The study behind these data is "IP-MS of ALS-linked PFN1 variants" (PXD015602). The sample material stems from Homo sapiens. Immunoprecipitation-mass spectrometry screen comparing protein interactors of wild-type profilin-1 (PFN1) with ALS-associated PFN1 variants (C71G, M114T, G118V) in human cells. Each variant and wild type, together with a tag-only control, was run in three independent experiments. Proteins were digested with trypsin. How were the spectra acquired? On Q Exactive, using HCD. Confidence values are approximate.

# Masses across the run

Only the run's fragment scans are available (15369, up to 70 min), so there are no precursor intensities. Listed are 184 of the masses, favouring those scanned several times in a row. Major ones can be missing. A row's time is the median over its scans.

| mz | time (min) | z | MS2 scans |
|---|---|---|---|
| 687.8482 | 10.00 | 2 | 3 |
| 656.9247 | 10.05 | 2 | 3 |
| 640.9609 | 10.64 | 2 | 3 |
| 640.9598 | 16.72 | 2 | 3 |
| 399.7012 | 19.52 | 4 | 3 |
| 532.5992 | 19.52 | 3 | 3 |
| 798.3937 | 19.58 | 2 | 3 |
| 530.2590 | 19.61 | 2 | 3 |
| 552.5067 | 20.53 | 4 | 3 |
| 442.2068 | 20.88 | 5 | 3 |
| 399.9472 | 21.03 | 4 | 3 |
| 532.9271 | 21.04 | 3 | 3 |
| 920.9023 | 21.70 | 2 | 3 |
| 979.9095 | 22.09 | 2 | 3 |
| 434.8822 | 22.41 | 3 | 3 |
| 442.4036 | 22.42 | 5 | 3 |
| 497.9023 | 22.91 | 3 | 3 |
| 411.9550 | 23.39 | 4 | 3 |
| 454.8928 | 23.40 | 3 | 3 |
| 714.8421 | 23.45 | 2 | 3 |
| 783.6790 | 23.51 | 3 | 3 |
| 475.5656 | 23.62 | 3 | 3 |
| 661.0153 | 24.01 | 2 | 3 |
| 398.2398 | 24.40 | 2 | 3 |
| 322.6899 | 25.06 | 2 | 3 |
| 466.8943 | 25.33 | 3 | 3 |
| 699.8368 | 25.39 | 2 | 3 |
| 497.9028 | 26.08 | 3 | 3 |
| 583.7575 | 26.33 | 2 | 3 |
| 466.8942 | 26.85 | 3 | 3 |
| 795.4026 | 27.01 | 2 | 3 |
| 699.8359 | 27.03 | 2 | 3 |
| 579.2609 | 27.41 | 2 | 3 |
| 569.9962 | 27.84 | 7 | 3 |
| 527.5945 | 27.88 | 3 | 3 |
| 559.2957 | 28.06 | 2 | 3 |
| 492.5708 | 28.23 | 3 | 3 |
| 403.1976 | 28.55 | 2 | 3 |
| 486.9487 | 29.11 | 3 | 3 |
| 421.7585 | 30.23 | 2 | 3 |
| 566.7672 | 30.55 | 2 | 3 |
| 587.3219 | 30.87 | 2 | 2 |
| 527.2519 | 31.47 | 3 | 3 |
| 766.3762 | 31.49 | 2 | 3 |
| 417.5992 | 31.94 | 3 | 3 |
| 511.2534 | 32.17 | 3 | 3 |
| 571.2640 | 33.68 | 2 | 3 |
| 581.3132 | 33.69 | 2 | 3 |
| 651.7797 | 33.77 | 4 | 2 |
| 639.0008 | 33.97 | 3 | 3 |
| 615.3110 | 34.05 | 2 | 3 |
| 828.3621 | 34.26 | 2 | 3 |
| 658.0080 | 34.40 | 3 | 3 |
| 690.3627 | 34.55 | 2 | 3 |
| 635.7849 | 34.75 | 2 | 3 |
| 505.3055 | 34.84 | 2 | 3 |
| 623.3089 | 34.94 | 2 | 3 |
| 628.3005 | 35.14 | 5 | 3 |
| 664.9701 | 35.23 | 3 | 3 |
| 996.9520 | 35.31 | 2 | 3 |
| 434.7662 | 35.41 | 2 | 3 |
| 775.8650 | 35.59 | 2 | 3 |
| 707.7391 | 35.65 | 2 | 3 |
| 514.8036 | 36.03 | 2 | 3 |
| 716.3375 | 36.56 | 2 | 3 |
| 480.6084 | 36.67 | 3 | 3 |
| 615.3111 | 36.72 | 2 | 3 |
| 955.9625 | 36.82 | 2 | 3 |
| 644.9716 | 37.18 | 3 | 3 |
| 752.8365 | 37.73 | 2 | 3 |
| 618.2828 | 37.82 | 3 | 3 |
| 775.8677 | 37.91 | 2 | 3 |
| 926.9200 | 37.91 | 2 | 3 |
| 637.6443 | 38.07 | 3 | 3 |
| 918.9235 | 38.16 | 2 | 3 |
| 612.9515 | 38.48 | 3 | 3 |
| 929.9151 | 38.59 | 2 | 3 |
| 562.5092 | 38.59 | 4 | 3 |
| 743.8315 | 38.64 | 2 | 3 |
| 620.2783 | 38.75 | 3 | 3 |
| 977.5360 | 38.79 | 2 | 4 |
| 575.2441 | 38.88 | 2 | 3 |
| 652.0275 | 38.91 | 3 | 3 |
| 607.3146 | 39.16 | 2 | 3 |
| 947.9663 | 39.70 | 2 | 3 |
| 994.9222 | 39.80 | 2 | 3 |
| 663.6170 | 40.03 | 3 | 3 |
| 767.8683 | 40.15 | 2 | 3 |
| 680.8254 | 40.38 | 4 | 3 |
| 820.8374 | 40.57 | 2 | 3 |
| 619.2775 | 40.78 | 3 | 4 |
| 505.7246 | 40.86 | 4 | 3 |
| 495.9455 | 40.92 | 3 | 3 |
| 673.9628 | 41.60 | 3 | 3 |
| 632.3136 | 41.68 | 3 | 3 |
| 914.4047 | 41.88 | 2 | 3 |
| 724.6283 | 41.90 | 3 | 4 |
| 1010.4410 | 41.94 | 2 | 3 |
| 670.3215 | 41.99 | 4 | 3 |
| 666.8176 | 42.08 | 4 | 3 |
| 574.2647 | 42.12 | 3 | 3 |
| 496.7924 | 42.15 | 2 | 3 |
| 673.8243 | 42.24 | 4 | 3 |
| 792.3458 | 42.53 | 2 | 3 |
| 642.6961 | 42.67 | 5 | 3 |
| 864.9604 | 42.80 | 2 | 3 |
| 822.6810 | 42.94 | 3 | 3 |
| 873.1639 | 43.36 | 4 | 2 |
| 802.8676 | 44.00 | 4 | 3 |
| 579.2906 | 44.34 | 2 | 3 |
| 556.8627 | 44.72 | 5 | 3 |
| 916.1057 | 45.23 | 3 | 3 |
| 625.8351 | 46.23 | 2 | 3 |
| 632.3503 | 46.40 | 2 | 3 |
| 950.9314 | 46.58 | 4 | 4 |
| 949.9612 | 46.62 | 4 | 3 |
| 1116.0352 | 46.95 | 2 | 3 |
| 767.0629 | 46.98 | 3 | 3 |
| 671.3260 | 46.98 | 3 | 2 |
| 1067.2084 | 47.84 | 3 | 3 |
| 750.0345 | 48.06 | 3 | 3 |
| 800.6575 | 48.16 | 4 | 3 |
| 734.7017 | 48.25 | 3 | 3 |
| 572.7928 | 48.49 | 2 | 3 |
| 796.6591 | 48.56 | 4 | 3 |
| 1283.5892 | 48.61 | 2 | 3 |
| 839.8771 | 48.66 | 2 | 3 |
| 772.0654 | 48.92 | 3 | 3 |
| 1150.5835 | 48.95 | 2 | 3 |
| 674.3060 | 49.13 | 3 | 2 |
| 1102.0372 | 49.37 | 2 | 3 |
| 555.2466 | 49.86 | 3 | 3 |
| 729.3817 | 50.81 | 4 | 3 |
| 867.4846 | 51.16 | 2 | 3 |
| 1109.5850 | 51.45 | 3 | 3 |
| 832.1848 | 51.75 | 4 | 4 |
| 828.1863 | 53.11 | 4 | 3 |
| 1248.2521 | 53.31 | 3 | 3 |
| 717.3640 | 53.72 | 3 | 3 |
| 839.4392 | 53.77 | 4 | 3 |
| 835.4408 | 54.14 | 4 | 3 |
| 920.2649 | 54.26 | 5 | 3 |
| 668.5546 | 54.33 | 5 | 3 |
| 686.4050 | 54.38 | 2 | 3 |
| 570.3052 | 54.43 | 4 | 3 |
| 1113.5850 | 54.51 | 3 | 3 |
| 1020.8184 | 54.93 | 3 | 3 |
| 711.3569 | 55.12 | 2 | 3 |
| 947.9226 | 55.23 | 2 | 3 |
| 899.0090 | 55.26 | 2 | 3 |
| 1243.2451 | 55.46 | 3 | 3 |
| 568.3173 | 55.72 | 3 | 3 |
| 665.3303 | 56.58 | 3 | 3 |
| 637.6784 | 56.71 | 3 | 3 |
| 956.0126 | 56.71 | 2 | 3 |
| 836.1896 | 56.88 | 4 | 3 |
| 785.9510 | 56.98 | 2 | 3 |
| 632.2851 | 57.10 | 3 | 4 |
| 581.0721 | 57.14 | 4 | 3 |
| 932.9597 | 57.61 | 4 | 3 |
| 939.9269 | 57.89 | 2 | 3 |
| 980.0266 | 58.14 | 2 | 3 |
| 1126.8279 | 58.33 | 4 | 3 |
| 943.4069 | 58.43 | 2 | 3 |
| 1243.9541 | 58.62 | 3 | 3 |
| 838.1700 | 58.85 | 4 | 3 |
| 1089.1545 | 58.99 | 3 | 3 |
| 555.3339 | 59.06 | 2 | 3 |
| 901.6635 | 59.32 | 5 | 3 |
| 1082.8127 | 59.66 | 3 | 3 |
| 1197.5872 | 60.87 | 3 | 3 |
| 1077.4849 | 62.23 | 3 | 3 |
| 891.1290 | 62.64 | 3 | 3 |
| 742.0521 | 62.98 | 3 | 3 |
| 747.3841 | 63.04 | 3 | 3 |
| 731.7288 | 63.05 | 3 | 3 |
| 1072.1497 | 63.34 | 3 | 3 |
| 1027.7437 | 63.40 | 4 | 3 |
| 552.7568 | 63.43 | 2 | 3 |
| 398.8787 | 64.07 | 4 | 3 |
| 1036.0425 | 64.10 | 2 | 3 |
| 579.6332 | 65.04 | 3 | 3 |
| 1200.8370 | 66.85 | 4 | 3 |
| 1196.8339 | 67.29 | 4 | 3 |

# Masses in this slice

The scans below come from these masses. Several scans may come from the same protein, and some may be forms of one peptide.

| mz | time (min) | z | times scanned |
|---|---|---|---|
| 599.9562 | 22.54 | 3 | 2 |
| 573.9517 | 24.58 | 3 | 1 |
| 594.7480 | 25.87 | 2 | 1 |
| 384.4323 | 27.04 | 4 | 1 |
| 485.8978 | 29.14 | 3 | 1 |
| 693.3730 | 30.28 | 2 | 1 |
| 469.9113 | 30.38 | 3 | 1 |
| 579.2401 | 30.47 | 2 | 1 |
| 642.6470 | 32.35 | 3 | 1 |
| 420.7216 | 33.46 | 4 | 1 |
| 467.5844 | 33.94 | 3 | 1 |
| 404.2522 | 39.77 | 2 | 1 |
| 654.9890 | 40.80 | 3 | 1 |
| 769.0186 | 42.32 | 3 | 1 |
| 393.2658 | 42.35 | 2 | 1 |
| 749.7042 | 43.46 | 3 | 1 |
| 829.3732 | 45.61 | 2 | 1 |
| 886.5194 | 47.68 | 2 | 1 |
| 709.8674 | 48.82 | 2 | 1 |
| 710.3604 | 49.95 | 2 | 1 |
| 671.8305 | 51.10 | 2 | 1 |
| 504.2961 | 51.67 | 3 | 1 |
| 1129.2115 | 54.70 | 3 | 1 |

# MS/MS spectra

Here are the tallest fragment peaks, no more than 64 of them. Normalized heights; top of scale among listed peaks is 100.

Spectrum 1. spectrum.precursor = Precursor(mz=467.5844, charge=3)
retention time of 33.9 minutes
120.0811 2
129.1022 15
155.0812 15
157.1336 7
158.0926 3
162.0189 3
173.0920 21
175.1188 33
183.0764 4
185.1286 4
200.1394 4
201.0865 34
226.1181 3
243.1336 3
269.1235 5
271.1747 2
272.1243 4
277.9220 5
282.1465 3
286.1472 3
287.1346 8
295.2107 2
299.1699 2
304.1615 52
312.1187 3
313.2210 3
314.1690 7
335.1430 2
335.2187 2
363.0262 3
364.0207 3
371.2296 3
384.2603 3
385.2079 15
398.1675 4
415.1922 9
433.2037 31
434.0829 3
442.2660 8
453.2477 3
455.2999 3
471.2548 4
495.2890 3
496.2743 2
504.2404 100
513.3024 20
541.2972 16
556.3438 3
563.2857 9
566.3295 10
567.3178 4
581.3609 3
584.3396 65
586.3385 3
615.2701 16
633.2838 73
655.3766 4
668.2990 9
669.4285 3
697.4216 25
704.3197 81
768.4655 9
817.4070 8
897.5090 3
Sequence: AKLEAAIAEAEER
Match confidence: near certain
From: Keratin, type II cytoskeletal 7 (KRT7, P08729) (or a close relative)
Fragment matches:
m/z 175.1188: y1
m/z 304.1615: y2
m/z 433.2037: y3
m/z 504.2404: y4
m/z 633.2838: y5
m/z 704.3197: y6
m/z 817.4070: y7
m/z 200.1394: b2
m/z 313.2210: b3
m/z 442.2660: b4
m/z 513.3024: b5
m/z 584.3396: b6
m/z 697.4216: b7
m/z 768.4655: b8
m/z 897.5090: b9
m/z 158.0926: y1-NH3
m/z 286.1472: y2-H2O
m/z 287.1346: y2-NH3
m/z 415.1922: y3-H2O
m/z 615.2701: y5-H2O
m/z 295.2107: b3-H2O
m/z 495.2890: b5-H2O
m/z 496.2743: b5-NH3
m/z 566.3295: b6-H2O
m/z 567.3178: b6-NH3
m/z 556.3438: a6
m/z 669.4285: a7
m/z 157.1336: internal AI-CO
m/z 173.0920: internal EA-CO
m/z 183.0764: internal EA-H2O
m/z 185.1286: internal AI
m/z 201.0865: internal EA
m/z 243.1336: internal LE
m/z 272.1243: internal EAA
m/z 314.1690: internal LEA
m/z 371.2296: internal KLE
m/z 385.2079: internal LEAA

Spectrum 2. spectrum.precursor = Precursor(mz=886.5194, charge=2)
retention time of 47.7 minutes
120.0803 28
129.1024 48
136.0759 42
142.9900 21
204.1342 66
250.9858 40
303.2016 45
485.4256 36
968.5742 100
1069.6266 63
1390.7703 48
Sequence: KTFVNITPAEVGVLVGK
Match confidence: very likely
From: Profilin-1 (PFN1, P07737)
Fragment matches:
m/z 204.1342: y2
m/z 303.2016: y3
m/z 968.5742: y10
m/z 1069.6266: y11
m/z 129.1024: y1-H2O
m/z 120.0803: imm(F)

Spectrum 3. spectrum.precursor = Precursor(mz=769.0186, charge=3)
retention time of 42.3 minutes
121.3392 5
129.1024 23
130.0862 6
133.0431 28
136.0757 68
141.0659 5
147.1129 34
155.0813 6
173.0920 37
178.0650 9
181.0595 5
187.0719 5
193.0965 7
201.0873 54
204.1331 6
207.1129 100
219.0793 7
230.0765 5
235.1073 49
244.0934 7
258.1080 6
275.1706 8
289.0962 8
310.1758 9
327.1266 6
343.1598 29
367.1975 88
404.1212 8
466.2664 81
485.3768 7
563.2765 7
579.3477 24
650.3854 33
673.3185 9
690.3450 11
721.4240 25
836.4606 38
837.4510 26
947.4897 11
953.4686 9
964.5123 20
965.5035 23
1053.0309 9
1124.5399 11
Sequence: AYIDNLM[Oxidation]ADGTC[Carbamidomethyl]QDAAIVGYK
Match confidence: near certain
From: Profilin-1 (PFN1, P07737)
Fragment matches:
m/z 147.1129: y1
m/z 310.1758: y2
m/z 367.1975: y3
m/z 466.2664: y4
m/z 579.3477: y5
m/z 650.3854: y6
m/z 721.4240: y7
m/z 964.5123: y9
m/z 1124.5399: y10
m/z 235.1073: b2
m/z 690.3450: b6
m/z 129.1024: y1-H2O
m/z 130.0862: y1-NH3
m/z 947.4897: y9-NH3
m/z 673.3185: b6-NH3
m/z 207.1129: a2
m/z 187.0719: internal AD
m/z 219.0793: internal M[Oxidation]A
m/z 230.0765: internal DN
m/z 244.0934: internal QD
m/z 258.1080: internal DAA
m/z 289.0962: internal C[Carbamidomethyl]Q
m/z 343.1598: internal IDN
m/z 404.1212: internal C[Carbamidomethyl]QD
m/z 133.0431: imm(C(cam))
m/z 136.0757: imm(Y)

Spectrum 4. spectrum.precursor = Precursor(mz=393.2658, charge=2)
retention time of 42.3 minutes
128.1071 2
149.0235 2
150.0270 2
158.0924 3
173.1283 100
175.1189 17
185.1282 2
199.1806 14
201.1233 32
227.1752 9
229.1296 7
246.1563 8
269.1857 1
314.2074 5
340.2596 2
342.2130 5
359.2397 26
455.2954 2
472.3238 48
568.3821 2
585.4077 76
Sequence: SLLLLAR
Match confidence: near certain
From: Protein diaphanous homolog 2 (DIAPH2, O60879) (or a close relative)
Fragment matches:
m/z 175.1189: y1
m/z 246.1563: y2
m/z 359.2397: y3
m/z 472.3238: y4
m/z 585.4077: y5
m/z 201.1233: b2
m/z 314.2074: b3
m/z 158.0924: y1-NH3
m/z 229.1296: y2-NH3
m/z 342.2130: y3-NH3
m/z 455.2954: y4-NH3
m/z 568.3821: y5-NH3
m/z 173.1283: a2
m/z 185.1282: internal LA
m/z 199.1806: internal LL-CO
m/z 227.1752: internal LL
m/z 340.2596: internal LLL

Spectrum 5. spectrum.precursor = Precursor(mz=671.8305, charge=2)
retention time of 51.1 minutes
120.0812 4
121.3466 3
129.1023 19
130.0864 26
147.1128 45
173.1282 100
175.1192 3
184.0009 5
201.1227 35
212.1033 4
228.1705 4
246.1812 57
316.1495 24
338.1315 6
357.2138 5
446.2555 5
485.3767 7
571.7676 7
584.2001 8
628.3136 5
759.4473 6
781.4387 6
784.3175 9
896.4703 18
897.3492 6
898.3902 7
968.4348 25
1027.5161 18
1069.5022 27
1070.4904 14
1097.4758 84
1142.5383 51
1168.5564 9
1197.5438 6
Sequence: SLDMDSIIAEVK + a sodium ion in place of a proton (+21.982 Da) (site open)
Match confidence: very likely
From: Keratin, type II cytoskeletal 8 (KRT8, P05787) (or a close relative)
Fragment matches:
m/z 147.1128: y1
m/z 246.1812: y2
m/z 446.2555: y4
m/z 896.4703: y8
m/z 1027.5161: y9
m/z 1142.5383: y10
m/z 571.7676: y10 2+
m/z 628.3136: y11 2+
m/z 201.1227: b2
m/z 316.1495: b3
m/z 584.2001: b5
m/z 784.3175: b7
m/z 968.4348: b9
m/z 1097.4758: b10
m/z 129.1023: y1-H2O
m/z 130.0864: y1-NH3
m/z 228.1705: y2-H2O
m/z 357.2138: y3-H2O
m/z 173.1282: a2
m/z 338.1315: internal D[Cation:Na]SI

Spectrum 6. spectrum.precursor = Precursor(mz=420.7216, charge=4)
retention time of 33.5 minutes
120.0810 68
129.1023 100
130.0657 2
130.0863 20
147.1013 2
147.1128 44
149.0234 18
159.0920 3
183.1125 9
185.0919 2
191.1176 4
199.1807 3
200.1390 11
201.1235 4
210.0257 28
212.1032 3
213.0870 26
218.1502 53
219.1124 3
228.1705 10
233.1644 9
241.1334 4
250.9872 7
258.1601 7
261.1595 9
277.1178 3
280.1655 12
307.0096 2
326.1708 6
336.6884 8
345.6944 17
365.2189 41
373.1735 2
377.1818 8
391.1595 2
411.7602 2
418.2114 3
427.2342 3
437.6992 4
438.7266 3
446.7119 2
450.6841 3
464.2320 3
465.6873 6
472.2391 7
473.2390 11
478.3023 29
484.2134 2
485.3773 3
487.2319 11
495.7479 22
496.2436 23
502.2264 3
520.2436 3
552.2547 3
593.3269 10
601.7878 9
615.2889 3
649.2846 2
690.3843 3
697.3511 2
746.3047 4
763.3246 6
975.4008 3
Sequence: VKEDKFENPDLFAK
Match confidence: near certain
From: Protein diaphanous homolog 2 (DIAPH2, O60879)
Fragment matches:
m/z 147.1128: y1
m/z 218.1502: y2
m/z 365.2189: y3
m/z 183.1125: y3 2+
m/z 478.3023: y4
m/z 593.3269: y5
m/z 690.3843: y6
m/z 345.6944: y6 2+
m/z 228.1705: b2
m/z 472.2391: b4
m/z 438.7266: b7 2+
m/z 495.7479: b8 2+
m/z 601.7878: b10 2+
m/z 129.1023: y1-H2O
m/z 130.0863: y1-NH3
m/z 200.1390: y2-H2O
m/z 201.1235: y2-NH3
m/z 336.6884: y6-H2O 2+
m/z 487.2319: b8-NH3 2+
m/z 185.0919: internal PD-CO
m/z 191.1176: internal FA-CO
m/z 212.1032: internal NP
m/z 213.0870: internal PD
m/z 219.1124: internal FA
m/z 233.1644: internal LF-CO
m/z 261.1595: internal LF
m/z 277.1178: internal FE
m/z 326.1708: internal PDL
m/z 373.1735: internal KED
m/z 391.1595: internal FEN
m/z 473.2390: internal PDLF
m/z 520.2436: internal EDKF
m/z 120.0810: imm(F)

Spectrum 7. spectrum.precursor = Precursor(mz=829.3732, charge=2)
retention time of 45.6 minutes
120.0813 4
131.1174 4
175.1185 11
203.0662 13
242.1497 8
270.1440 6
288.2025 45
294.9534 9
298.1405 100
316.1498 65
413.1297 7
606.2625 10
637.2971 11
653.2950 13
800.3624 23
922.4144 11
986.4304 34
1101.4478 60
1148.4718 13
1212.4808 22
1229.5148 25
Sequence: DSLLQDGEFSM[Dioxidation]DLR
Match confidence: very likely
From: Profilin-1 (PFN1, P07737)
Fragment matches:
m/z 175.1185: y1
m/z 288.2025: y2
m/z 653.2950: y5
m/z 800.3624: y6
m/z 986.4304: y8
m/z 1101.4478: y9
m/z 1229.5148: y10
m/z 203.0662: b2
m/z 316.1498: b3
m/z 1212.4808: y10-NH3
m/z 606.2625: y10-H2O 2+
m/z 298.1405: b3-H2O
m/z 242.1497: internal LQ
m/z 120.0813: imm(F)

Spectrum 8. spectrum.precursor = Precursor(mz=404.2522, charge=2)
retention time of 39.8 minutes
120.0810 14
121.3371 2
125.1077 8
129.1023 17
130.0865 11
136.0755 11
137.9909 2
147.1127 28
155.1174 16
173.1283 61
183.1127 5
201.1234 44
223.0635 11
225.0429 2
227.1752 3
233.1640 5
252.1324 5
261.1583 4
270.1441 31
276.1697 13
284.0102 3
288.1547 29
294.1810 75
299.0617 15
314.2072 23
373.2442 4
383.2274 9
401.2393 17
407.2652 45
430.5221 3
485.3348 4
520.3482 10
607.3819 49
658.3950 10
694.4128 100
Sequence: LSSILFK
Match confidence: near certain
From: Protein diaphanous homolog 2 (DIAPH2, O60879)
Fragment matches:
m/z 147.1127: y1
m/z 294.1810: y2
m/z 407.2652: y3
m/z 520.3482: y4
m/z 607.3819: y5
m/z 694.4128: y6
m/z 201.1234: b2
m/z 288.1547: b3
m/z 401.2393: b4
m/z 129.1023: y1-H2O
m/z 130.0865: y1-NH3
m/z 276.1697: y2-H2O
m/z 183.1127: b2-H2O
m/z 270.1441: b3-H2O
m/z 383.2274: b4-H2O
m/z 173.1283: a2
m/z 373.2442: a4
m/z 227.1752: internal IL
m/z 233.1640: internal LF-CO
m/z 261.1583: internal LF
m/z 314.2072: internal SIL
m/z 120.0810: imm(F)

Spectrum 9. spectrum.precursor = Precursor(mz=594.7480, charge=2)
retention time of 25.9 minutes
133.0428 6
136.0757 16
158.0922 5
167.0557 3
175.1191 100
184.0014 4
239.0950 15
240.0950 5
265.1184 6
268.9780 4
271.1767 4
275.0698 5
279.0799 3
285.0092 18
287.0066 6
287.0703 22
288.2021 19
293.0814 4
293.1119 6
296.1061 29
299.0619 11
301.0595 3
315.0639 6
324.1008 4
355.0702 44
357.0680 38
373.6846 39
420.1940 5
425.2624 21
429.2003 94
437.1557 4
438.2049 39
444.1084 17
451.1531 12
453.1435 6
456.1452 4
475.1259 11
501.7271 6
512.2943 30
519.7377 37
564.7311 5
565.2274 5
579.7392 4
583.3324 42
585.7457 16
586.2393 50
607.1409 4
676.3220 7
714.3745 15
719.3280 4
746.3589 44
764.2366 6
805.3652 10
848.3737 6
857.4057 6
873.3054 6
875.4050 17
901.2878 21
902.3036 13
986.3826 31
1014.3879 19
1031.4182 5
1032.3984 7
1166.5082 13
Sequence: C[Carbamidomethyl]YEMASHLR plus a sodium ion in place of a proton (+21.982 Da), site not determined
Match confidence: very likely
From: Profilin-1 (PFN1, P07737)
Fragment matches:
m/z 175.1191: y1
m/z 288.2021: y2
m/z 425.2624: y3
m/z 512.2943: y4
m/z 583.3324: y5
m/z 714.3745: y6
m/z 324.1008: b2
m/z 475.1259: b3
m/z 764.2366: b6
m/z 901.2878: b7
m/z 451.1531: b7 2+
m/z 1014.3879: b8
m/z 158.0922: y1-NH3
m/z 271.1767: y2-NH3
m/z 848.3737: y7-NH3
m/z 133.0428: a1
m/z 296.1061: a2
m/z 873.3054: a7
m/z 986.3826: a8
m/z 585.7457: precursor-H2O 2+
m/z 586.2393: precursor-NH3 2+
m/z 136.0757: imm(Y)

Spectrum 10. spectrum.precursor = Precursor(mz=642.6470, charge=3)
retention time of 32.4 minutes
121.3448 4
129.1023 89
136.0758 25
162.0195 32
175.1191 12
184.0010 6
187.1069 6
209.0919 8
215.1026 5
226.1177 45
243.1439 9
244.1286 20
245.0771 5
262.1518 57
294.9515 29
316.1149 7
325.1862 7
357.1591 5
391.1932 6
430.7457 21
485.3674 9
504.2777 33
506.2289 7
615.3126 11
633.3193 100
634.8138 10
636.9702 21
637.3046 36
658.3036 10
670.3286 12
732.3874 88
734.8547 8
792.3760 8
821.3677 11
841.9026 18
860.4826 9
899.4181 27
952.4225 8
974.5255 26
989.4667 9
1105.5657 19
Sequence: KDVDEAYMNKVELESR
Match confidence: near certain
From: Keratin, type II cytoskeletal 8 (KRT8, P05787) (or a close relative)
Fragment matches:
m/z 175.1191: y1
m/z 262.1518: y2
m/z 391.1932: y3
m/z 504.2777: y4
m/z 633.3193: y5
m/z 732.3874: y6
m/z 860.4826: y7
m/z 430.7457: y7 2+
m/z 974.5255: y8
m/z 1105.5657: y9
m/z 634.8138: y10 2+
m/z 734.8547: y12 2+
m/z 792.3760: y13 2+
m/z 841.9026: y14 2+
m/z 899.4181: y15 2+
m/z 244.1286: b2
m/z 658.3036: b6
m/z 821.3677: b7
m/z 615.3126: y5-H2O
m/z 226.1177: b2-H2O
m/z 325.1862: b3-H2O
m/z 636.9702: precursor-NH3 3+
m/z 187.1069: internal DV-CO
m/z 215.1026: internal DV
m/z 243.1439: internal NK
m/z 245.0771: internal DE
m/z 316.1149: internal DEA
m/z 136.0758: imm(Y)
m/z 637.3046: precursor-NH3 3+ isotope

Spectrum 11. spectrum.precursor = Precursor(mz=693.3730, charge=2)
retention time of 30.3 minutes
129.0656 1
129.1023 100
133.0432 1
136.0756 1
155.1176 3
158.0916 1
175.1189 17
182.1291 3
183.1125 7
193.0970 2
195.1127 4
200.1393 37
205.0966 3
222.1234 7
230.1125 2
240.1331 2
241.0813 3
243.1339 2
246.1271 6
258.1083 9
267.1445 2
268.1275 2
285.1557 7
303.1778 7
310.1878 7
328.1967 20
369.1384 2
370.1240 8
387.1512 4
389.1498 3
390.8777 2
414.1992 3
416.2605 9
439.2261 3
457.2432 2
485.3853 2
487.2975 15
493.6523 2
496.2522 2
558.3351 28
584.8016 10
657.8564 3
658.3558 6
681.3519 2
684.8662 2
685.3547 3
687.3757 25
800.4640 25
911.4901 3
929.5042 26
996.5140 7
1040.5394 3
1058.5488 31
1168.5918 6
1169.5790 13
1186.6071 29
Sequence: AKQEELEAALQR
Match confidence: near certain
From: Keratin, type II cytoskeletal 7 (KRT7, P08729) (or a close relative)
Fragment matches:
m/z 175.1189: y1
m/z 303.1778: y2
m/z 416.2605: y3
m/z 487.2975: y4
m/z 558.3351: y5
m/z 687.3757: y6
m/z 800.4640: y7
m/z 929.5042: y8
m/z 1058.5488: y9
m/z 1186.6071: y10
m/z 657.8564: y11 2+
m/z 200.1393: b2
m/z 328.1967: b3
m/z 457.2432: b4
m/z 158.0916: y1-NH3
m/z 911.4901: y8-H2O
m/z 1040.5394: y9-H2O
m/z 1168.5918: y10-H2O
m/z 1169.5790: y10-NH3
m/z 584.8016: y10-H2O 2+
m/z 182.1291: b2-H2O
m/z 183.1125: b2-NH3
m/z 310.1878: b3-H2O
m/z 439.2261: b4-H2O
m/z 681.3519: b6-H2O
m/z 684.8662: precursor-NH3 2+
m/z 230.1125: internal QE-CO
m/z 243.1339: internal EL
m/z 258.1083: internal QE
m/z 369.1384: internal QEE-H2O
m/z 387.1512: internal QEE

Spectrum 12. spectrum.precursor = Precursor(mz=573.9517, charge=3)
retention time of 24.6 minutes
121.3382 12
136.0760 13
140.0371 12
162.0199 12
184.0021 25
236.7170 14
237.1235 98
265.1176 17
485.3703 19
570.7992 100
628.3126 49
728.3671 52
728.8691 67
Sequence: TYSIDGPNASRPQSAR
Match confidence: toss-up
Fragment matches:
m/z 570.7992: y11 2+
m/z 628.3126: y12 2+
m/z 728.3671: y14 2+
m/z 265.1176: b2
m/z 237.1235: a2
m/z 136.0760: imm(Y)
m/z 728.8691: y14 2+ isotope

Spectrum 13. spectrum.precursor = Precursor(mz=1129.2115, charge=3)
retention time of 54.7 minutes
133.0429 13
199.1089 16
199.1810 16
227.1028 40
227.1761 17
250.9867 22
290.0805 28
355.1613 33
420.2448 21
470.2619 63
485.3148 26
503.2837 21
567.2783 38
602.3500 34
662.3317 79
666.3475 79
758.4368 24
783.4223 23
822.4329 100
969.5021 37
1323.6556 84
Sequence: ILNELAELKNEYDDLC[Carbamidomethyl]EPEQFGVVM[Oxidation]SSVK
Match confidence: very likely
From: Protein diaphanous homolog 2 (DIAPH2, O60879)
Fragment matches:
m/z 420.2448: y4
m/z 567.2783: y5
m/z 666.3475: y6
m/z 822.4329: y8
m/z 969.5021: y9
m/z 1323.6556: y12
m/z 662.3317: y12 2+
m/z 227.1761: b2
m/z 470.2619: b4
m/z 783.4223: b7
m/z 503.2837: y5-CH4SO
m/z 602.3500: y6-CH4SO
m/z 758.4368: y8-CH4SO
m/z 199.1810: a2
m/z 199.1089: internal EP-CO
m/z 227.1028: internal EP
m/z 290.0805: internal C[Carbamidomethyl]E
m/z 355.1613: internal PEQ
m/z 133.0429: imm(C(cam))

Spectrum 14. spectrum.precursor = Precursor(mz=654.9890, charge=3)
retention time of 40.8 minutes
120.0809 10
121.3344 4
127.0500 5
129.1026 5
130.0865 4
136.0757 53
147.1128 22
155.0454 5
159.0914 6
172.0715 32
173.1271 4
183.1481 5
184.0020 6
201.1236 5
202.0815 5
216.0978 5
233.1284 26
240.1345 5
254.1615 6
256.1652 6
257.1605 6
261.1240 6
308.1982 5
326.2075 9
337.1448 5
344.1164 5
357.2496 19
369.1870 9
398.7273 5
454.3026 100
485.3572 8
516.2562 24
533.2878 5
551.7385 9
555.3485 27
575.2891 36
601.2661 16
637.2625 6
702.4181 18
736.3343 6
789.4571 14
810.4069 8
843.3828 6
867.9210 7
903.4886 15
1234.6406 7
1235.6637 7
Sequence: GNIDNNTPYANSFTPPIK
Match confidence: near certain
From: EGF-like repeat and discoidin I-like domain-containing protein 3 (EDIL3, O43854)
Fragment matches:
m/z 147.1128: y1
m/z 357.2496: y3
m/z 454.3026: y4
m/z 555.3485: y5
m/z 702.4181: y6
m/z 789.4571: y7
m/z 903.4886: y8
m/z 1234.6406: y11
m/z 172.0715: b2
m/z 129.1026: y1-H2O
m/z 130.0865: y1-NH3
m/z 155.0454: b2-NH3
m/z 257.1605: a3
m/z 202.0815: internal NS
m/z 216.0978: internal NT
m/z 233.1284: internal PY-CO
m/z 261.1240: internal PY
m/z 308.1982: internal PPI
m/z 120.0809: imm(F)
m/z 136.0757: imm(Y)

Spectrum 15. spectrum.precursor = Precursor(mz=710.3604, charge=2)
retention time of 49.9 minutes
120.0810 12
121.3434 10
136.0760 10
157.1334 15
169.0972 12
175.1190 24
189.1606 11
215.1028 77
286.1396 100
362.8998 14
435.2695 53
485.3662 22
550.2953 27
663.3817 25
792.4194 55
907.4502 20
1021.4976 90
Sequence: VDALNDEIN[Deamidated]FLR
Match confidence: near certain
From: Keratin, type II cytoskeletal 7 (KRT7, P08729) (or a close relative)
Fragment matches:
m/z 175.1190: y1
m/z 435.2695: y3
m/z 550.2953: y4
m/z 663.3817: y5
m/z 792.4194: y6
m/z 907.4502: y7
m/z 1021.4976: y8
m/z 215.1028: b2
m/z 286.1396: b3
m/z 120.0810: imm(F)

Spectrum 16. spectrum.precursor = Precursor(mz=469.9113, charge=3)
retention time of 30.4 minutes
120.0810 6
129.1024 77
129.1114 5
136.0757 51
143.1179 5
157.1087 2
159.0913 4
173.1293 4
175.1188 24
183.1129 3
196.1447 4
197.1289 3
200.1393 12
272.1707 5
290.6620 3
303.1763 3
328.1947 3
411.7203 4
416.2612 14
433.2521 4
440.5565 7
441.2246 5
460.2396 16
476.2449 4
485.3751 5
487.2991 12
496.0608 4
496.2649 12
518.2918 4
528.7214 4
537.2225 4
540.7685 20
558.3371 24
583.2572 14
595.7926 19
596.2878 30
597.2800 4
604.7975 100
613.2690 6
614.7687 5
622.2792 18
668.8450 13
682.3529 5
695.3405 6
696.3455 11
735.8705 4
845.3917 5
Relative to scan 11, the neutral mass is about 21.98 Da heavier. Recurring here: scan 11's b2, b3, y1, y2, y3, y4 and y5. Moved by the same mass, divided by the ion's charge: that scan's y11 2+ to 668.8450.
Sequence: AKQEELEAALQR + a sodium ion in place of a proton (+21.982 Da) (site open)
Match confidence: very likely
From: Keratin, type II cytoskeletal 7 (KRT7, P08729) (or a close relative)
Fragment matches:
m/z 175.1188: y1
m/z 303.1763: y2
m/z 416.2612: y3
m/z 487.2991: y4
m/z 558.3371: y5
m/z 476.2449: y8 2+
m/z 540.7685: y9 2+
m/z 604.7975: y10 2+
m/z 668.8450: y11 2+
m/z 200.1393: b2
m/z 328.1947: b3
m/z 157.1087: y1-H2O
m/z 595.7926: y10-H2O 2+
m/z 596.2878: y10-NH3 2+
m/z 183.1129: b2-NH3

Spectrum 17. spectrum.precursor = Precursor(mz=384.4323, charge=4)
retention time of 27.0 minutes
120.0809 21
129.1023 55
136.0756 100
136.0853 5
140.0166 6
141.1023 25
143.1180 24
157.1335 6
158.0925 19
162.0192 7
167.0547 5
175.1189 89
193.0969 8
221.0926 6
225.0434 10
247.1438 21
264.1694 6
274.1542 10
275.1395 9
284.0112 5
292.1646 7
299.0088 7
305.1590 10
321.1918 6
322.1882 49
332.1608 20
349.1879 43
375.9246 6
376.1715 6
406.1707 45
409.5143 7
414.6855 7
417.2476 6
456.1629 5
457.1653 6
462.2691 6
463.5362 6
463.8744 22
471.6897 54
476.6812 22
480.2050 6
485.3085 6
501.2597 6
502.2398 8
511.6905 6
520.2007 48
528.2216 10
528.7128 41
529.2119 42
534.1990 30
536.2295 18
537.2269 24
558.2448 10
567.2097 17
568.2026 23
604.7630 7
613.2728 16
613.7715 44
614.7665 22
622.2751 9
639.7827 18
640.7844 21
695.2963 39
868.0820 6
Sequence: KYGLNM[Oxidation]CRQCFR
Match confidence: near certain
From: Small ribosomal subunit protein uS14 (RPS29, P62273)
Fragment matches:
m/z 175.1189: y1
m/z 322.1882: y2
m/z 480.2050: y7 2+
m/z 537.2269: y8 2+
m/z 622.2751: y10 2+
m/z 292.1646: b2
m/z 349.1879: b3
m/z 462.2691: b4
m/z 158.0925: y1-NH3
m/z 305.1590: y2-NH3
m/z 536.2295: y4-NH3
m/z 471.6897: y7-NH3 2+
m/z 528.7128: y8-NH3 2+
m/z 613.7715: y10-NH3 2+
m/z 695.2963: y11-NH3 2+
m/z 274.1542: b2-H2O
m/z 275.1395: b2-NH3
m/z 332.1608: b3-NH3
m/z 264.1694: a2
m/z 321.1918: a3
m/z 193.0969: internal YG-CO
m/z 221.0926: internal YG
m/z 120.0809: imm(F)
m/z 136.0756: imm(Y)
m/z 529.2119: y8-NH3 2+ isotope

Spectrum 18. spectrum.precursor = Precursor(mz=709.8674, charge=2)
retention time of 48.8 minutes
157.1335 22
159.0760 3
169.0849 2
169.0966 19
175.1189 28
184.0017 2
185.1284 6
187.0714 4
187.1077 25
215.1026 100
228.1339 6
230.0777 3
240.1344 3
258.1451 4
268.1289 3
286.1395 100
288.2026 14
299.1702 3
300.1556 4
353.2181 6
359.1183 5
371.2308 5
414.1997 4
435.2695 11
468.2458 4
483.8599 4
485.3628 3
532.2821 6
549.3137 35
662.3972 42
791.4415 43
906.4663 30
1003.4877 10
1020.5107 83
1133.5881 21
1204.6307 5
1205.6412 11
Against scan 15, this peptide measures about 0.99 Da lighter. Recurring here: that scan's b2, b3, y1 and y3. Shifted by that mass: scan 15's y4 to 549.3137, y5 to 662.3972, y6 to 791.4415, y7 to 906.4663, y8 to 1020.5107.
Sequence: VDALNDEINFLR
Match confidence: near certain
From: Keratin, type II cytoskeletal 7 (KRT7, P08729) (or a close relative)
Fragment matches:
m/z 175.1189: y1
m/z 288.2026: y2
m/z 435.2695: y3
m/z 549.3137: y4
m/z 662.3972: y5
m/z 791.4415: y6
m/z 906.4663: y7
m/z 1020.5107: y8
m/z 1133.5881: y9
m/z 1204.6307: y10
m/z 215.1026: b2
m/z 286.1395: b3
m/z 532.2821: y4-NH3
m/z 1003.4877: y8-NH3
m/z 268.1289: b3-H2O
m/z 187.1077: a2
m/z 258.1451: a3
m/z 157.1335: internal AL-CO
m/z 159.0760: internal DA-CO
m/z 185.1284: internal AL
m/z 187.0714: internal DA
m/z 228.1339: internal LN
m/z 230.0777: internal ND
m/z 299.1702: internal ALN
m/z 300.1556: internal DAL
m/z 359.1183: internal NDE
m/z 414.1997: internal DALN

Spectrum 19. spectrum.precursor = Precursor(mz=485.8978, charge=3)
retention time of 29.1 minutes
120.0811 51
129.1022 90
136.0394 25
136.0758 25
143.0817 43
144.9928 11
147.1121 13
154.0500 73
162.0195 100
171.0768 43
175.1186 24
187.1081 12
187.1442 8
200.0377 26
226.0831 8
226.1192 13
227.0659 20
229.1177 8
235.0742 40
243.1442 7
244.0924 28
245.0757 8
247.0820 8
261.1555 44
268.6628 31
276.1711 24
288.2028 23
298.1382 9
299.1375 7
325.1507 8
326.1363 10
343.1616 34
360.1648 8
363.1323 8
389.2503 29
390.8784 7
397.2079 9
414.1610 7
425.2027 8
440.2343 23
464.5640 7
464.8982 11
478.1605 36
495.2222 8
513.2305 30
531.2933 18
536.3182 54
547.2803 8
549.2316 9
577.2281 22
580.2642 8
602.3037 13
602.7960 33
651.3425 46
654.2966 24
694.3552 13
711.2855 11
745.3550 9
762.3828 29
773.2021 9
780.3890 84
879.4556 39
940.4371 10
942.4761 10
Sequence: SM[Oxidation]QDVVEDFKNK
Match confidence: near certain
From: Keratin, type II cytoskeletal 7 (KRT7, P08729) (or a close relative)
Fragment matches:
m/z 147.1121: y1
m/z 261.1555: y2
m/z 389.2503: y3
m/z 536.3182: y4
m/z 268.6628: y4 2+
m/z 651.3425: y5
m/z 780.3890: y6
m/z 879.4556: y7
m/z 440.2343: y7 2+
m/z 547.2803: y9 2+
m/z 235.0742: b2
m/z 363.1323: b3
m/z 478.1605: b4
m/z 577.2281: b5
m/z 129.1022: y1-H2O
m/z 243.1442: y2-H2O
m/z 762.3828: y6-H2O
m/z 602.3037: y10-H2O 2+
m/z 602.7960: y10-NH3 2+
m/z 171.0768: b2-CH4SO
m/z 414.1610: b4-CH4SO
m/z 513.2305: b5-CH4SO
m/z 549.2316: a5
m/z 464.5640: precursor-CH4SO 3+
m/z 343.1616: internal QDV
m/z 120.0811: imm(F)
m/z 464.8982: precursor-CH4SO 3+ isotope

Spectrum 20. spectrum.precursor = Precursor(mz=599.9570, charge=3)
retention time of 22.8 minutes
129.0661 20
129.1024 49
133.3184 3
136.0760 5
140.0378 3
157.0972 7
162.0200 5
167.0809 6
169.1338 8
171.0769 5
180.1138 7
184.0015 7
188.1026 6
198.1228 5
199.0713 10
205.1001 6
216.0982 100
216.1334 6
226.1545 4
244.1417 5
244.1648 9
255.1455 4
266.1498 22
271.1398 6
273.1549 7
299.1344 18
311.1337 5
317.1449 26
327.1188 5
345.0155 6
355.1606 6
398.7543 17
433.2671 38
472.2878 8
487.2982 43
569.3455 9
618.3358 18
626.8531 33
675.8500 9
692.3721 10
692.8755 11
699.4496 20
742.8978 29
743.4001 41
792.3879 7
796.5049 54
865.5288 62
Sequence: unknown

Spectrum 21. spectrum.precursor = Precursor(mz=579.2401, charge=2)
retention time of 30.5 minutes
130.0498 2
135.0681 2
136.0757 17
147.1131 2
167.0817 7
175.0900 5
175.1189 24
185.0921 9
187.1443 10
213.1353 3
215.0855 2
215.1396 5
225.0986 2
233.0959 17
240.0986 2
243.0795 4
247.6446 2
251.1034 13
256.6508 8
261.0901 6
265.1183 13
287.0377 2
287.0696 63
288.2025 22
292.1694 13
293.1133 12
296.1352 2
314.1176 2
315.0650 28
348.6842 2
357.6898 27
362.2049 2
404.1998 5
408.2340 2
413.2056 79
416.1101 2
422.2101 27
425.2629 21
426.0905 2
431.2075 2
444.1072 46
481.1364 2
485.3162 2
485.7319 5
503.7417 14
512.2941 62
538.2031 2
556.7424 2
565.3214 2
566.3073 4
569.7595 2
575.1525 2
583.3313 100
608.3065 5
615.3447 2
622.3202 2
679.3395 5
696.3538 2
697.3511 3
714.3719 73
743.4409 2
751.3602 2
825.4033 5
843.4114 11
Against scan 9, this peptide measures about 31.02 Da lighter. The peaks in common include that scan's y1, y2, y3, y4, y5 and y6. Moved by the same mass: that scan's b3 to 444.1072.
Sequence: C[Trioxidation]YEMASHLR
Match confidence: very likely
From: Profilin-1 (PFN1, P07737)
Fragment matches:
m/z 175.1189: y1
m/z 288.2025: y2
m/z 425.2629: y3
m/z 512.2941: y4
m/z 256.6508: y4 2+
m/z 583.3313: y5
m/z 292.1694: y5 2+
m/z 714.3719: y6
m/z 357.6898: y6 2+
m/z 843.4114: y7
m/z 422.2101: y7 2+
m/z 503.7417: y8 2+
m/z 315.0650: b2
m/z 444.1072: b3
m/z 575.1525: b4
m/z 408.2340: y3-NH3
m/z 247.6446: y4-H2O 2+
m/z 565.3214: y5-H2O
m/z 566.3073: y5-NH3
m/z 697.3511: y6-NH3
m/z 348.6842: y6-H2O 2+
m/z 825.4033: y7-H2O
m/z 413.2056: y7-H2O 2+
m/z 287.0696: a2
m/z 416.1101: a3
m/z 225.0986: internal SH
m/z 233.0959: internal EM-CO
m/z 243.0795: internal EM-H2O
m/z 261.0901: internal EM
m/z 265.1183: internal YE-CO
m/z 293.1133: internal YE
m/z 296.1352: internal ASH
m/z 136.0757: imm(Y)

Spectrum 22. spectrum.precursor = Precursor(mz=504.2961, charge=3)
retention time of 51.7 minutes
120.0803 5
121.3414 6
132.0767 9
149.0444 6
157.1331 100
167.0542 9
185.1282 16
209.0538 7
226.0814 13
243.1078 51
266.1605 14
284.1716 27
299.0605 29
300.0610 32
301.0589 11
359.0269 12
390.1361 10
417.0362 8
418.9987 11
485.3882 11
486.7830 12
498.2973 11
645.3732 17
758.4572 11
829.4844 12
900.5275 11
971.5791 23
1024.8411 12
Sequence: AINQIAAALFTIHK
Match confidence: near certain
From: Nck-associated protein 1 (NCKAP1, Q9Y2A7)
Fragment matches:
m/z 284.1716: y2
m/z 498.2973: y4
m/z 645.3732: y5
m/z 758.4572: y6
m/z 829.4844: y7
m/z 900.5275: y8
m/z 971.5791: y9
m/z 185.1282: b2
m/z 266.1605: y2-H2O
m/z 157.1331: a2
m/z 243.1078: internal NQ
m/z 120.0803: imm(F)

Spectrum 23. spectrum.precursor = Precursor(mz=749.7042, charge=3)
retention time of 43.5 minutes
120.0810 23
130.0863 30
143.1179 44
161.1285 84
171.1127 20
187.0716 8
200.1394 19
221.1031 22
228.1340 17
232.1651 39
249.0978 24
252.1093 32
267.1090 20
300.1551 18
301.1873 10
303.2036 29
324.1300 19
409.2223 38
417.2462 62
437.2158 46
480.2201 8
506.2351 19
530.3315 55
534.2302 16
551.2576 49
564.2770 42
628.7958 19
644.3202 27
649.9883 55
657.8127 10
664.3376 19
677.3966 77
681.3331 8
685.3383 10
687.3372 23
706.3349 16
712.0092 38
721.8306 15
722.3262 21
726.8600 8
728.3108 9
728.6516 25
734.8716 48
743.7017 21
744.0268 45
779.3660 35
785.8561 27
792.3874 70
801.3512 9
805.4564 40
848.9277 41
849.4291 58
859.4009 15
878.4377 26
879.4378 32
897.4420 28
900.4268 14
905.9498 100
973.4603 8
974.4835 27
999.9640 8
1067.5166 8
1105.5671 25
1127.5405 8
Sequence: not identified

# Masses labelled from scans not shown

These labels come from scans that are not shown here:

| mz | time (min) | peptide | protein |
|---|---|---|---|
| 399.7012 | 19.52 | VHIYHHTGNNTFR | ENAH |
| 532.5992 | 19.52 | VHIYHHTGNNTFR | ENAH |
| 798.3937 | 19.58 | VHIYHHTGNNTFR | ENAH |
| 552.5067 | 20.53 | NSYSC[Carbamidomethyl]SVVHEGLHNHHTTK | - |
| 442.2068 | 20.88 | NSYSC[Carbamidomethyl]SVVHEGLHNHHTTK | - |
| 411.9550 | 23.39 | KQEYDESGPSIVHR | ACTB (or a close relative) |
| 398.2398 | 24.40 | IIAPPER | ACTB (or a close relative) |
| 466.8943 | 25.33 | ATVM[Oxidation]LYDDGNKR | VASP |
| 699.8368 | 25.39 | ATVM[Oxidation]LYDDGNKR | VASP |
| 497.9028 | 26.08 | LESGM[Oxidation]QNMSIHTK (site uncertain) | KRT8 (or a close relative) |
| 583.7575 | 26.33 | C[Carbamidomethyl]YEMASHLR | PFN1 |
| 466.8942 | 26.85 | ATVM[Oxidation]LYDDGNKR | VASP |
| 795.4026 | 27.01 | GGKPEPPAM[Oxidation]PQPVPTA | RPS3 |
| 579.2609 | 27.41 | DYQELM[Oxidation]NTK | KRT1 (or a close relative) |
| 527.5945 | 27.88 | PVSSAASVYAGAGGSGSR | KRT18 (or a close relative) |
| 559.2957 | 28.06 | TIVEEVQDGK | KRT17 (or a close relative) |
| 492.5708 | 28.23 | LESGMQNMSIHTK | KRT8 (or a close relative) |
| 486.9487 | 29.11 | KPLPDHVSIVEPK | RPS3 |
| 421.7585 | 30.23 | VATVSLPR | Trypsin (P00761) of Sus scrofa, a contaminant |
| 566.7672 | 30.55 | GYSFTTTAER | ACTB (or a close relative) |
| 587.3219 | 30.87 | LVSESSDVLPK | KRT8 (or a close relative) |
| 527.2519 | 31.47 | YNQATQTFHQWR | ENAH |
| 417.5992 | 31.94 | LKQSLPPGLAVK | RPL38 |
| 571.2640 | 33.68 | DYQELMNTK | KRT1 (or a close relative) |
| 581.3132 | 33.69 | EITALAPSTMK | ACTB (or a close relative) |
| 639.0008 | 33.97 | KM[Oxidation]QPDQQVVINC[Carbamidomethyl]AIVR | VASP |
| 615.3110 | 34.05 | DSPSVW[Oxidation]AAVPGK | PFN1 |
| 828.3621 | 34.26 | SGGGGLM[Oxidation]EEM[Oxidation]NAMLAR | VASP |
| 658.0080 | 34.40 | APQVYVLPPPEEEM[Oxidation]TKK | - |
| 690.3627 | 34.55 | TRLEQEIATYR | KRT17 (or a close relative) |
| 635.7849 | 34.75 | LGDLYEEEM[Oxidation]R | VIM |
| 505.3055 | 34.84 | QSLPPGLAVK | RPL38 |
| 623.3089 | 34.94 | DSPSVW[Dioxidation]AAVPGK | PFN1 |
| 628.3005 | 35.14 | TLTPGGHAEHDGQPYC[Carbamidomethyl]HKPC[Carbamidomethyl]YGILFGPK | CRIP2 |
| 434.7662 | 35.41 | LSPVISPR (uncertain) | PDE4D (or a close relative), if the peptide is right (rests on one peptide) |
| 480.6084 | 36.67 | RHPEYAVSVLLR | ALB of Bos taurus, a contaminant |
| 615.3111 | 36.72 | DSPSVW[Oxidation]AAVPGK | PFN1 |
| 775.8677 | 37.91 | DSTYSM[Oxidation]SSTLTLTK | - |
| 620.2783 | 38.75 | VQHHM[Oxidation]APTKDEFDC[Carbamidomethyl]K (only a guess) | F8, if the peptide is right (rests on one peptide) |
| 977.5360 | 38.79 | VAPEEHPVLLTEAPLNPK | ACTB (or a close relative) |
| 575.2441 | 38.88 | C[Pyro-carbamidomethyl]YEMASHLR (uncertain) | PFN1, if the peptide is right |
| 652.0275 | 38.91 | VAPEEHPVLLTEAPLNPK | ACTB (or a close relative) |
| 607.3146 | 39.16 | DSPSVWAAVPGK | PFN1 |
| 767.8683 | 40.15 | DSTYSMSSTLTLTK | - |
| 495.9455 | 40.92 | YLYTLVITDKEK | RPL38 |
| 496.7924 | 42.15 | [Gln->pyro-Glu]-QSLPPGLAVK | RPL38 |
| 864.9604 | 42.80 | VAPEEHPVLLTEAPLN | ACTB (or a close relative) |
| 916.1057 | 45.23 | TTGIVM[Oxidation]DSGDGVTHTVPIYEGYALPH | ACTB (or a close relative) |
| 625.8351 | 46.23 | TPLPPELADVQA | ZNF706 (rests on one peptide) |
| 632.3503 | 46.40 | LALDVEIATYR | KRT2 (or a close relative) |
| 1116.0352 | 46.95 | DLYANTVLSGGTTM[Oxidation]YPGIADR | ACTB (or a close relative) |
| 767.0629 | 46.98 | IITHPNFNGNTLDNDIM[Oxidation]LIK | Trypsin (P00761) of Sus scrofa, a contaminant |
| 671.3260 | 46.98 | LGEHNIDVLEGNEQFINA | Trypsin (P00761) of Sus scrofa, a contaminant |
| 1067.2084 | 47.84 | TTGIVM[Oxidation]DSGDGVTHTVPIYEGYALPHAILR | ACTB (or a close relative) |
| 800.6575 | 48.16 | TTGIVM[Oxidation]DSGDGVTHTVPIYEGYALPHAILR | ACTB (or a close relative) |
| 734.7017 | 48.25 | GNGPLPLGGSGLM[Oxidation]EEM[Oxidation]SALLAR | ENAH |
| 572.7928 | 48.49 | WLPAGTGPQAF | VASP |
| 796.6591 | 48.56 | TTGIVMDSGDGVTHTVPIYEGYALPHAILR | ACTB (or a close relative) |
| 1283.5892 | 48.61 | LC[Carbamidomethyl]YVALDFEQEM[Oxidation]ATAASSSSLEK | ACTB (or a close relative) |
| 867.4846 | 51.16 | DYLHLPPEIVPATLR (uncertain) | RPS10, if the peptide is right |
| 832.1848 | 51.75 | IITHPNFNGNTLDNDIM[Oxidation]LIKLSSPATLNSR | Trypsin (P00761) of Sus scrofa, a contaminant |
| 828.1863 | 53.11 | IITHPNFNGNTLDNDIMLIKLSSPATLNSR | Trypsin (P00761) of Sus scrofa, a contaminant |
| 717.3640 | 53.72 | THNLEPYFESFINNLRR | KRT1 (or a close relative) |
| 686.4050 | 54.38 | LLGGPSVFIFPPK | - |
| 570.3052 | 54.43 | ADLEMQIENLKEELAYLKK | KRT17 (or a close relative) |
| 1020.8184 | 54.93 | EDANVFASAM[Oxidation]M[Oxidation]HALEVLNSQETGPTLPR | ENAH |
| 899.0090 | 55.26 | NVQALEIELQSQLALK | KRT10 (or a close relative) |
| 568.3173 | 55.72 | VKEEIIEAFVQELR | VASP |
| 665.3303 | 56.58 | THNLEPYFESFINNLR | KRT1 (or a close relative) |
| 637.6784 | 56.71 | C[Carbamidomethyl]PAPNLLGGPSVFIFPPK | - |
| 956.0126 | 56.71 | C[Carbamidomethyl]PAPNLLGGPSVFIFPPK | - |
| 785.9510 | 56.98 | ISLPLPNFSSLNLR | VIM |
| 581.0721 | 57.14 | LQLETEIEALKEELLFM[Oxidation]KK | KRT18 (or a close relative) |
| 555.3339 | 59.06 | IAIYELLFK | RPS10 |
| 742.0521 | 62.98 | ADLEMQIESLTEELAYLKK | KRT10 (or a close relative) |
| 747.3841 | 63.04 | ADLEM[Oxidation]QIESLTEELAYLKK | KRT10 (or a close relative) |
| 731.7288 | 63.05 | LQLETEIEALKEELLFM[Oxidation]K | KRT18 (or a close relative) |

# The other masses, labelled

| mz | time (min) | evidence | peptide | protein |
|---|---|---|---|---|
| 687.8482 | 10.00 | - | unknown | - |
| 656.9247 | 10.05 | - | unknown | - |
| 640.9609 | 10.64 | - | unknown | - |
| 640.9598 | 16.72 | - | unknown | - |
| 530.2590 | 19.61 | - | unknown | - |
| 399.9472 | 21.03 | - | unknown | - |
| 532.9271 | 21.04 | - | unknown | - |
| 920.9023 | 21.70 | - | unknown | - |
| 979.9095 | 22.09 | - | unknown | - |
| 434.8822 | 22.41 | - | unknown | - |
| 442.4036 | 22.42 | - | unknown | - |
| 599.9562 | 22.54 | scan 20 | unknown | - |
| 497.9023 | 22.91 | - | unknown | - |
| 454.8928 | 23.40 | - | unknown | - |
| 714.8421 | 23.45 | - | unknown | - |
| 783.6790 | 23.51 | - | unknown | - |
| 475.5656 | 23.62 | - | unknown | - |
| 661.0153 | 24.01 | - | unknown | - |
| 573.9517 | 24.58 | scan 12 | TYSIDGPNASRPQSAR (uncertain) | - |
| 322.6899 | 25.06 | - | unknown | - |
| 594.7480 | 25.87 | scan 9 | C[Carbamidomethyl]YEMASHLR with a sodium ion in place of a proton (+21.982 Da); the site is not settled | PFN1 |
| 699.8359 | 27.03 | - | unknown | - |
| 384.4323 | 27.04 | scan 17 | KYGLNM[Oxidation]CRQCFR | RPS29 |
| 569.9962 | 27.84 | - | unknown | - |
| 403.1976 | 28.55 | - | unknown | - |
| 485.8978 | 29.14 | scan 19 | SM[Oxidation]QDVVEDFKNK | KRT7 (or a close relative) |
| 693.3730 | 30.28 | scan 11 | AKQEELEAALQR | KRT7 (or a close relative) |
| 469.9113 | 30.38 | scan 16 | AKQEELEAALQR and a sodium ion in place of a proton (+21.982 Da), position not fixed by the fragments | KRT7 (or a close relative) |
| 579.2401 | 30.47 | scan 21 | C[Trioxidation]YEMASHLR | PFN1 |
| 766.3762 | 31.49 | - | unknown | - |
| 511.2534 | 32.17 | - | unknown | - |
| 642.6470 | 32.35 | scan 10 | KDVDEAYMNKVELESR | KRT8 (or a close relative) |
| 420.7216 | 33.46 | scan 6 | VKEDKFENPDLFAK | DIAPH2 |
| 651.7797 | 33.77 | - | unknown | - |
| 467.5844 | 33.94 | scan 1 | AKLEAAIAEAEER | KRT7 (or a close relative) |
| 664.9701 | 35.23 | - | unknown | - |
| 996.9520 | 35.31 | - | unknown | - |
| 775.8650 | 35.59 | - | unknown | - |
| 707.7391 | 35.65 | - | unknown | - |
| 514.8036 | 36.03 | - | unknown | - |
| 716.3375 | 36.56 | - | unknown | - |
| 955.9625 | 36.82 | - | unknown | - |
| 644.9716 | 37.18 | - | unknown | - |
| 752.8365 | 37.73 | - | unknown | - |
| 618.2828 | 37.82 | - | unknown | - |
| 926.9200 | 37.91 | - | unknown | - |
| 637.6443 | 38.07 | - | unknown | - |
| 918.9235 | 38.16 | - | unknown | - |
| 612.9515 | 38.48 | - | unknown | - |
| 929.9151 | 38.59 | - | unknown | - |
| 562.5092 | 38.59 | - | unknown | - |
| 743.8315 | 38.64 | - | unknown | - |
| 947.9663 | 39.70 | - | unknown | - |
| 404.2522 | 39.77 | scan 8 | LSSILFK | DIAPH2 |
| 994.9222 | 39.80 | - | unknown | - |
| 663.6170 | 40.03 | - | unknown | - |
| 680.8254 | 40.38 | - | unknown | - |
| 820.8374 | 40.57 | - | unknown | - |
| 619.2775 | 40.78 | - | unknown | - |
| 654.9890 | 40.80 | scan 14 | GNIDNNTPYANSFTPPIK | EDIL3 |
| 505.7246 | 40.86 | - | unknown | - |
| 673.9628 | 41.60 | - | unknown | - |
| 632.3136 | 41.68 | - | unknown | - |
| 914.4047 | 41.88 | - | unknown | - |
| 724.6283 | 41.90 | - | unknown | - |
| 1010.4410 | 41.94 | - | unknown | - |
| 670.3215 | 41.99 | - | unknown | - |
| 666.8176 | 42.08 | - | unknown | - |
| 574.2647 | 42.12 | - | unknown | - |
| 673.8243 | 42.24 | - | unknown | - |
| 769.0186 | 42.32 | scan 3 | AYIDNLM[Oxidation]ADGTC[Carbamidomethyl]QDAAIVGYK | PFN1 |
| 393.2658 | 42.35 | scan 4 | SLLLLAR | DIAPH2 (or a close relative) |
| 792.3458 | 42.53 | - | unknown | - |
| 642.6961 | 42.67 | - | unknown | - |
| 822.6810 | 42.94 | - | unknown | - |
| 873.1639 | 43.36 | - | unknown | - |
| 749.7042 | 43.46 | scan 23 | unknown | - |
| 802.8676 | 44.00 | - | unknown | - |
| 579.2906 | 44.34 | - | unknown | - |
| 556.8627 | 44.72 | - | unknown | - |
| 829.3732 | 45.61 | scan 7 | DSLLQDGEFSM[Dioxidation]DLR | PFN1 |
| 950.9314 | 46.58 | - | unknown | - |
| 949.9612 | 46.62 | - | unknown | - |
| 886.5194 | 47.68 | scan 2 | KTFVNITPAEVGVLVGK | PFN1 |
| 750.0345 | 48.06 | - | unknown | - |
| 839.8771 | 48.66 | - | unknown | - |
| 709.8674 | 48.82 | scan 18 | VDALNDEINFLR | KRT7 (or a close relative) |
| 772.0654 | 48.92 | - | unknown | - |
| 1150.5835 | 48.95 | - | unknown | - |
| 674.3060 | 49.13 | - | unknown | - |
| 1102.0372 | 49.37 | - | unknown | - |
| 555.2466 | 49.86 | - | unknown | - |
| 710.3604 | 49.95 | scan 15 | VDALNDEIN[Deamidated]FLR | KRT7 (or a close relative) |
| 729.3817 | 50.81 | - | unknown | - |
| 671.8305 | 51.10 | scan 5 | SLDMDSIIAEVK + a sodium ion in place of a proton (+21.982 Da) (site open) | KRT8 (or a close relative) |
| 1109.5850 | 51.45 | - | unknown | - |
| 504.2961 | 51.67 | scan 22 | AINQIAAALFTIHK | NCKAP1 |
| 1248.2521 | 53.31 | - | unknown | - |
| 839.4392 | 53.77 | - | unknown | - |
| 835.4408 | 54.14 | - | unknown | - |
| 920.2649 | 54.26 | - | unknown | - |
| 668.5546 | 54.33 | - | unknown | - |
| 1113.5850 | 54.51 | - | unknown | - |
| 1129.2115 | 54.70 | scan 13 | ILNELAELKNEYDDLC[Carbamidomethyl]EPEQFGVVM[Oxidation]SSVK | DIAPH2 |
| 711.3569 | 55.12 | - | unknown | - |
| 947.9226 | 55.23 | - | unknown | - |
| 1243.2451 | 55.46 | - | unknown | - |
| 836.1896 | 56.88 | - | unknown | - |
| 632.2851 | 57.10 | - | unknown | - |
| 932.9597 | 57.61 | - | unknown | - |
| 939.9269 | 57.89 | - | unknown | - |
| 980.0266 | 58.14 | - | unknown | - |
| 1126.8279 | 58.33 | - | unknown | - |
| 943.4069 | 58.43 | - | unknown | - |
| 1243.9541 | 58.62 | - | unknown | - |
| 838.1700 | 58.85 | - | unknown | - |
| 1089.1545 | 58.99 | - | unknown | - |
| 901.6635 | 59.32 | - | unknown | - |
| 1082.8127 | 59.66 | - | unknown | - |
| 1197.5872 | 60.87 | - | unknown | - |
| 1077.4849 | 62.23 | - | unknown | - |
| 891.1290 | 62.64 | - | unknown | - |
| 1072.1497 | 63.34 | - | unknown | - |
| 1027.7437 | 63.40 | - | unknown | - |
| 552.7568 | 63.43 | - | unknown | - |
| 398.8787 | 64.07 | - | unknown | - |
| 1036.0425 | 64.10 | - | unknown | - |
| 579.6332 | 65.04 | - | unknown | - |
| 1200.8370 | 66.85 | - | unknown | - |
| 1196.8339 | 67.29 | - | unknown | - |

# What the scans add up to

- Scans 1, 11, 15, 16, 18 and 19: 4 peptides of Keratin, type II cytoskeletal 7 (KRT7, P08729). These scans cover residues 168-179, 215-226, 330-342 and 352-363 of its 469 residues.
- Scans 2, 3, 7, 9 and 21: 4 peptides of Profilin-1 (PFN1, P07737). These scans cover residues 6-26, 38-54, 76-89 and 128-136 of its 140 residues.
- Scans 4, 6, 8 and 13: 4 peptides of Protein diaphanous homolog 2 (DIAPH2, O60879). These scans cover residues 256-262, 660-673, 760-788 and 794-800 of its 1101 residues. 1 of the peptides could also come from a close relative.
- Scans 5 and 10: 2 peptides of Keratin, type II cytoskeletal 8 (KRT8, P05787). These scans cover residues 198-213 and 253-264 of its 483 residues.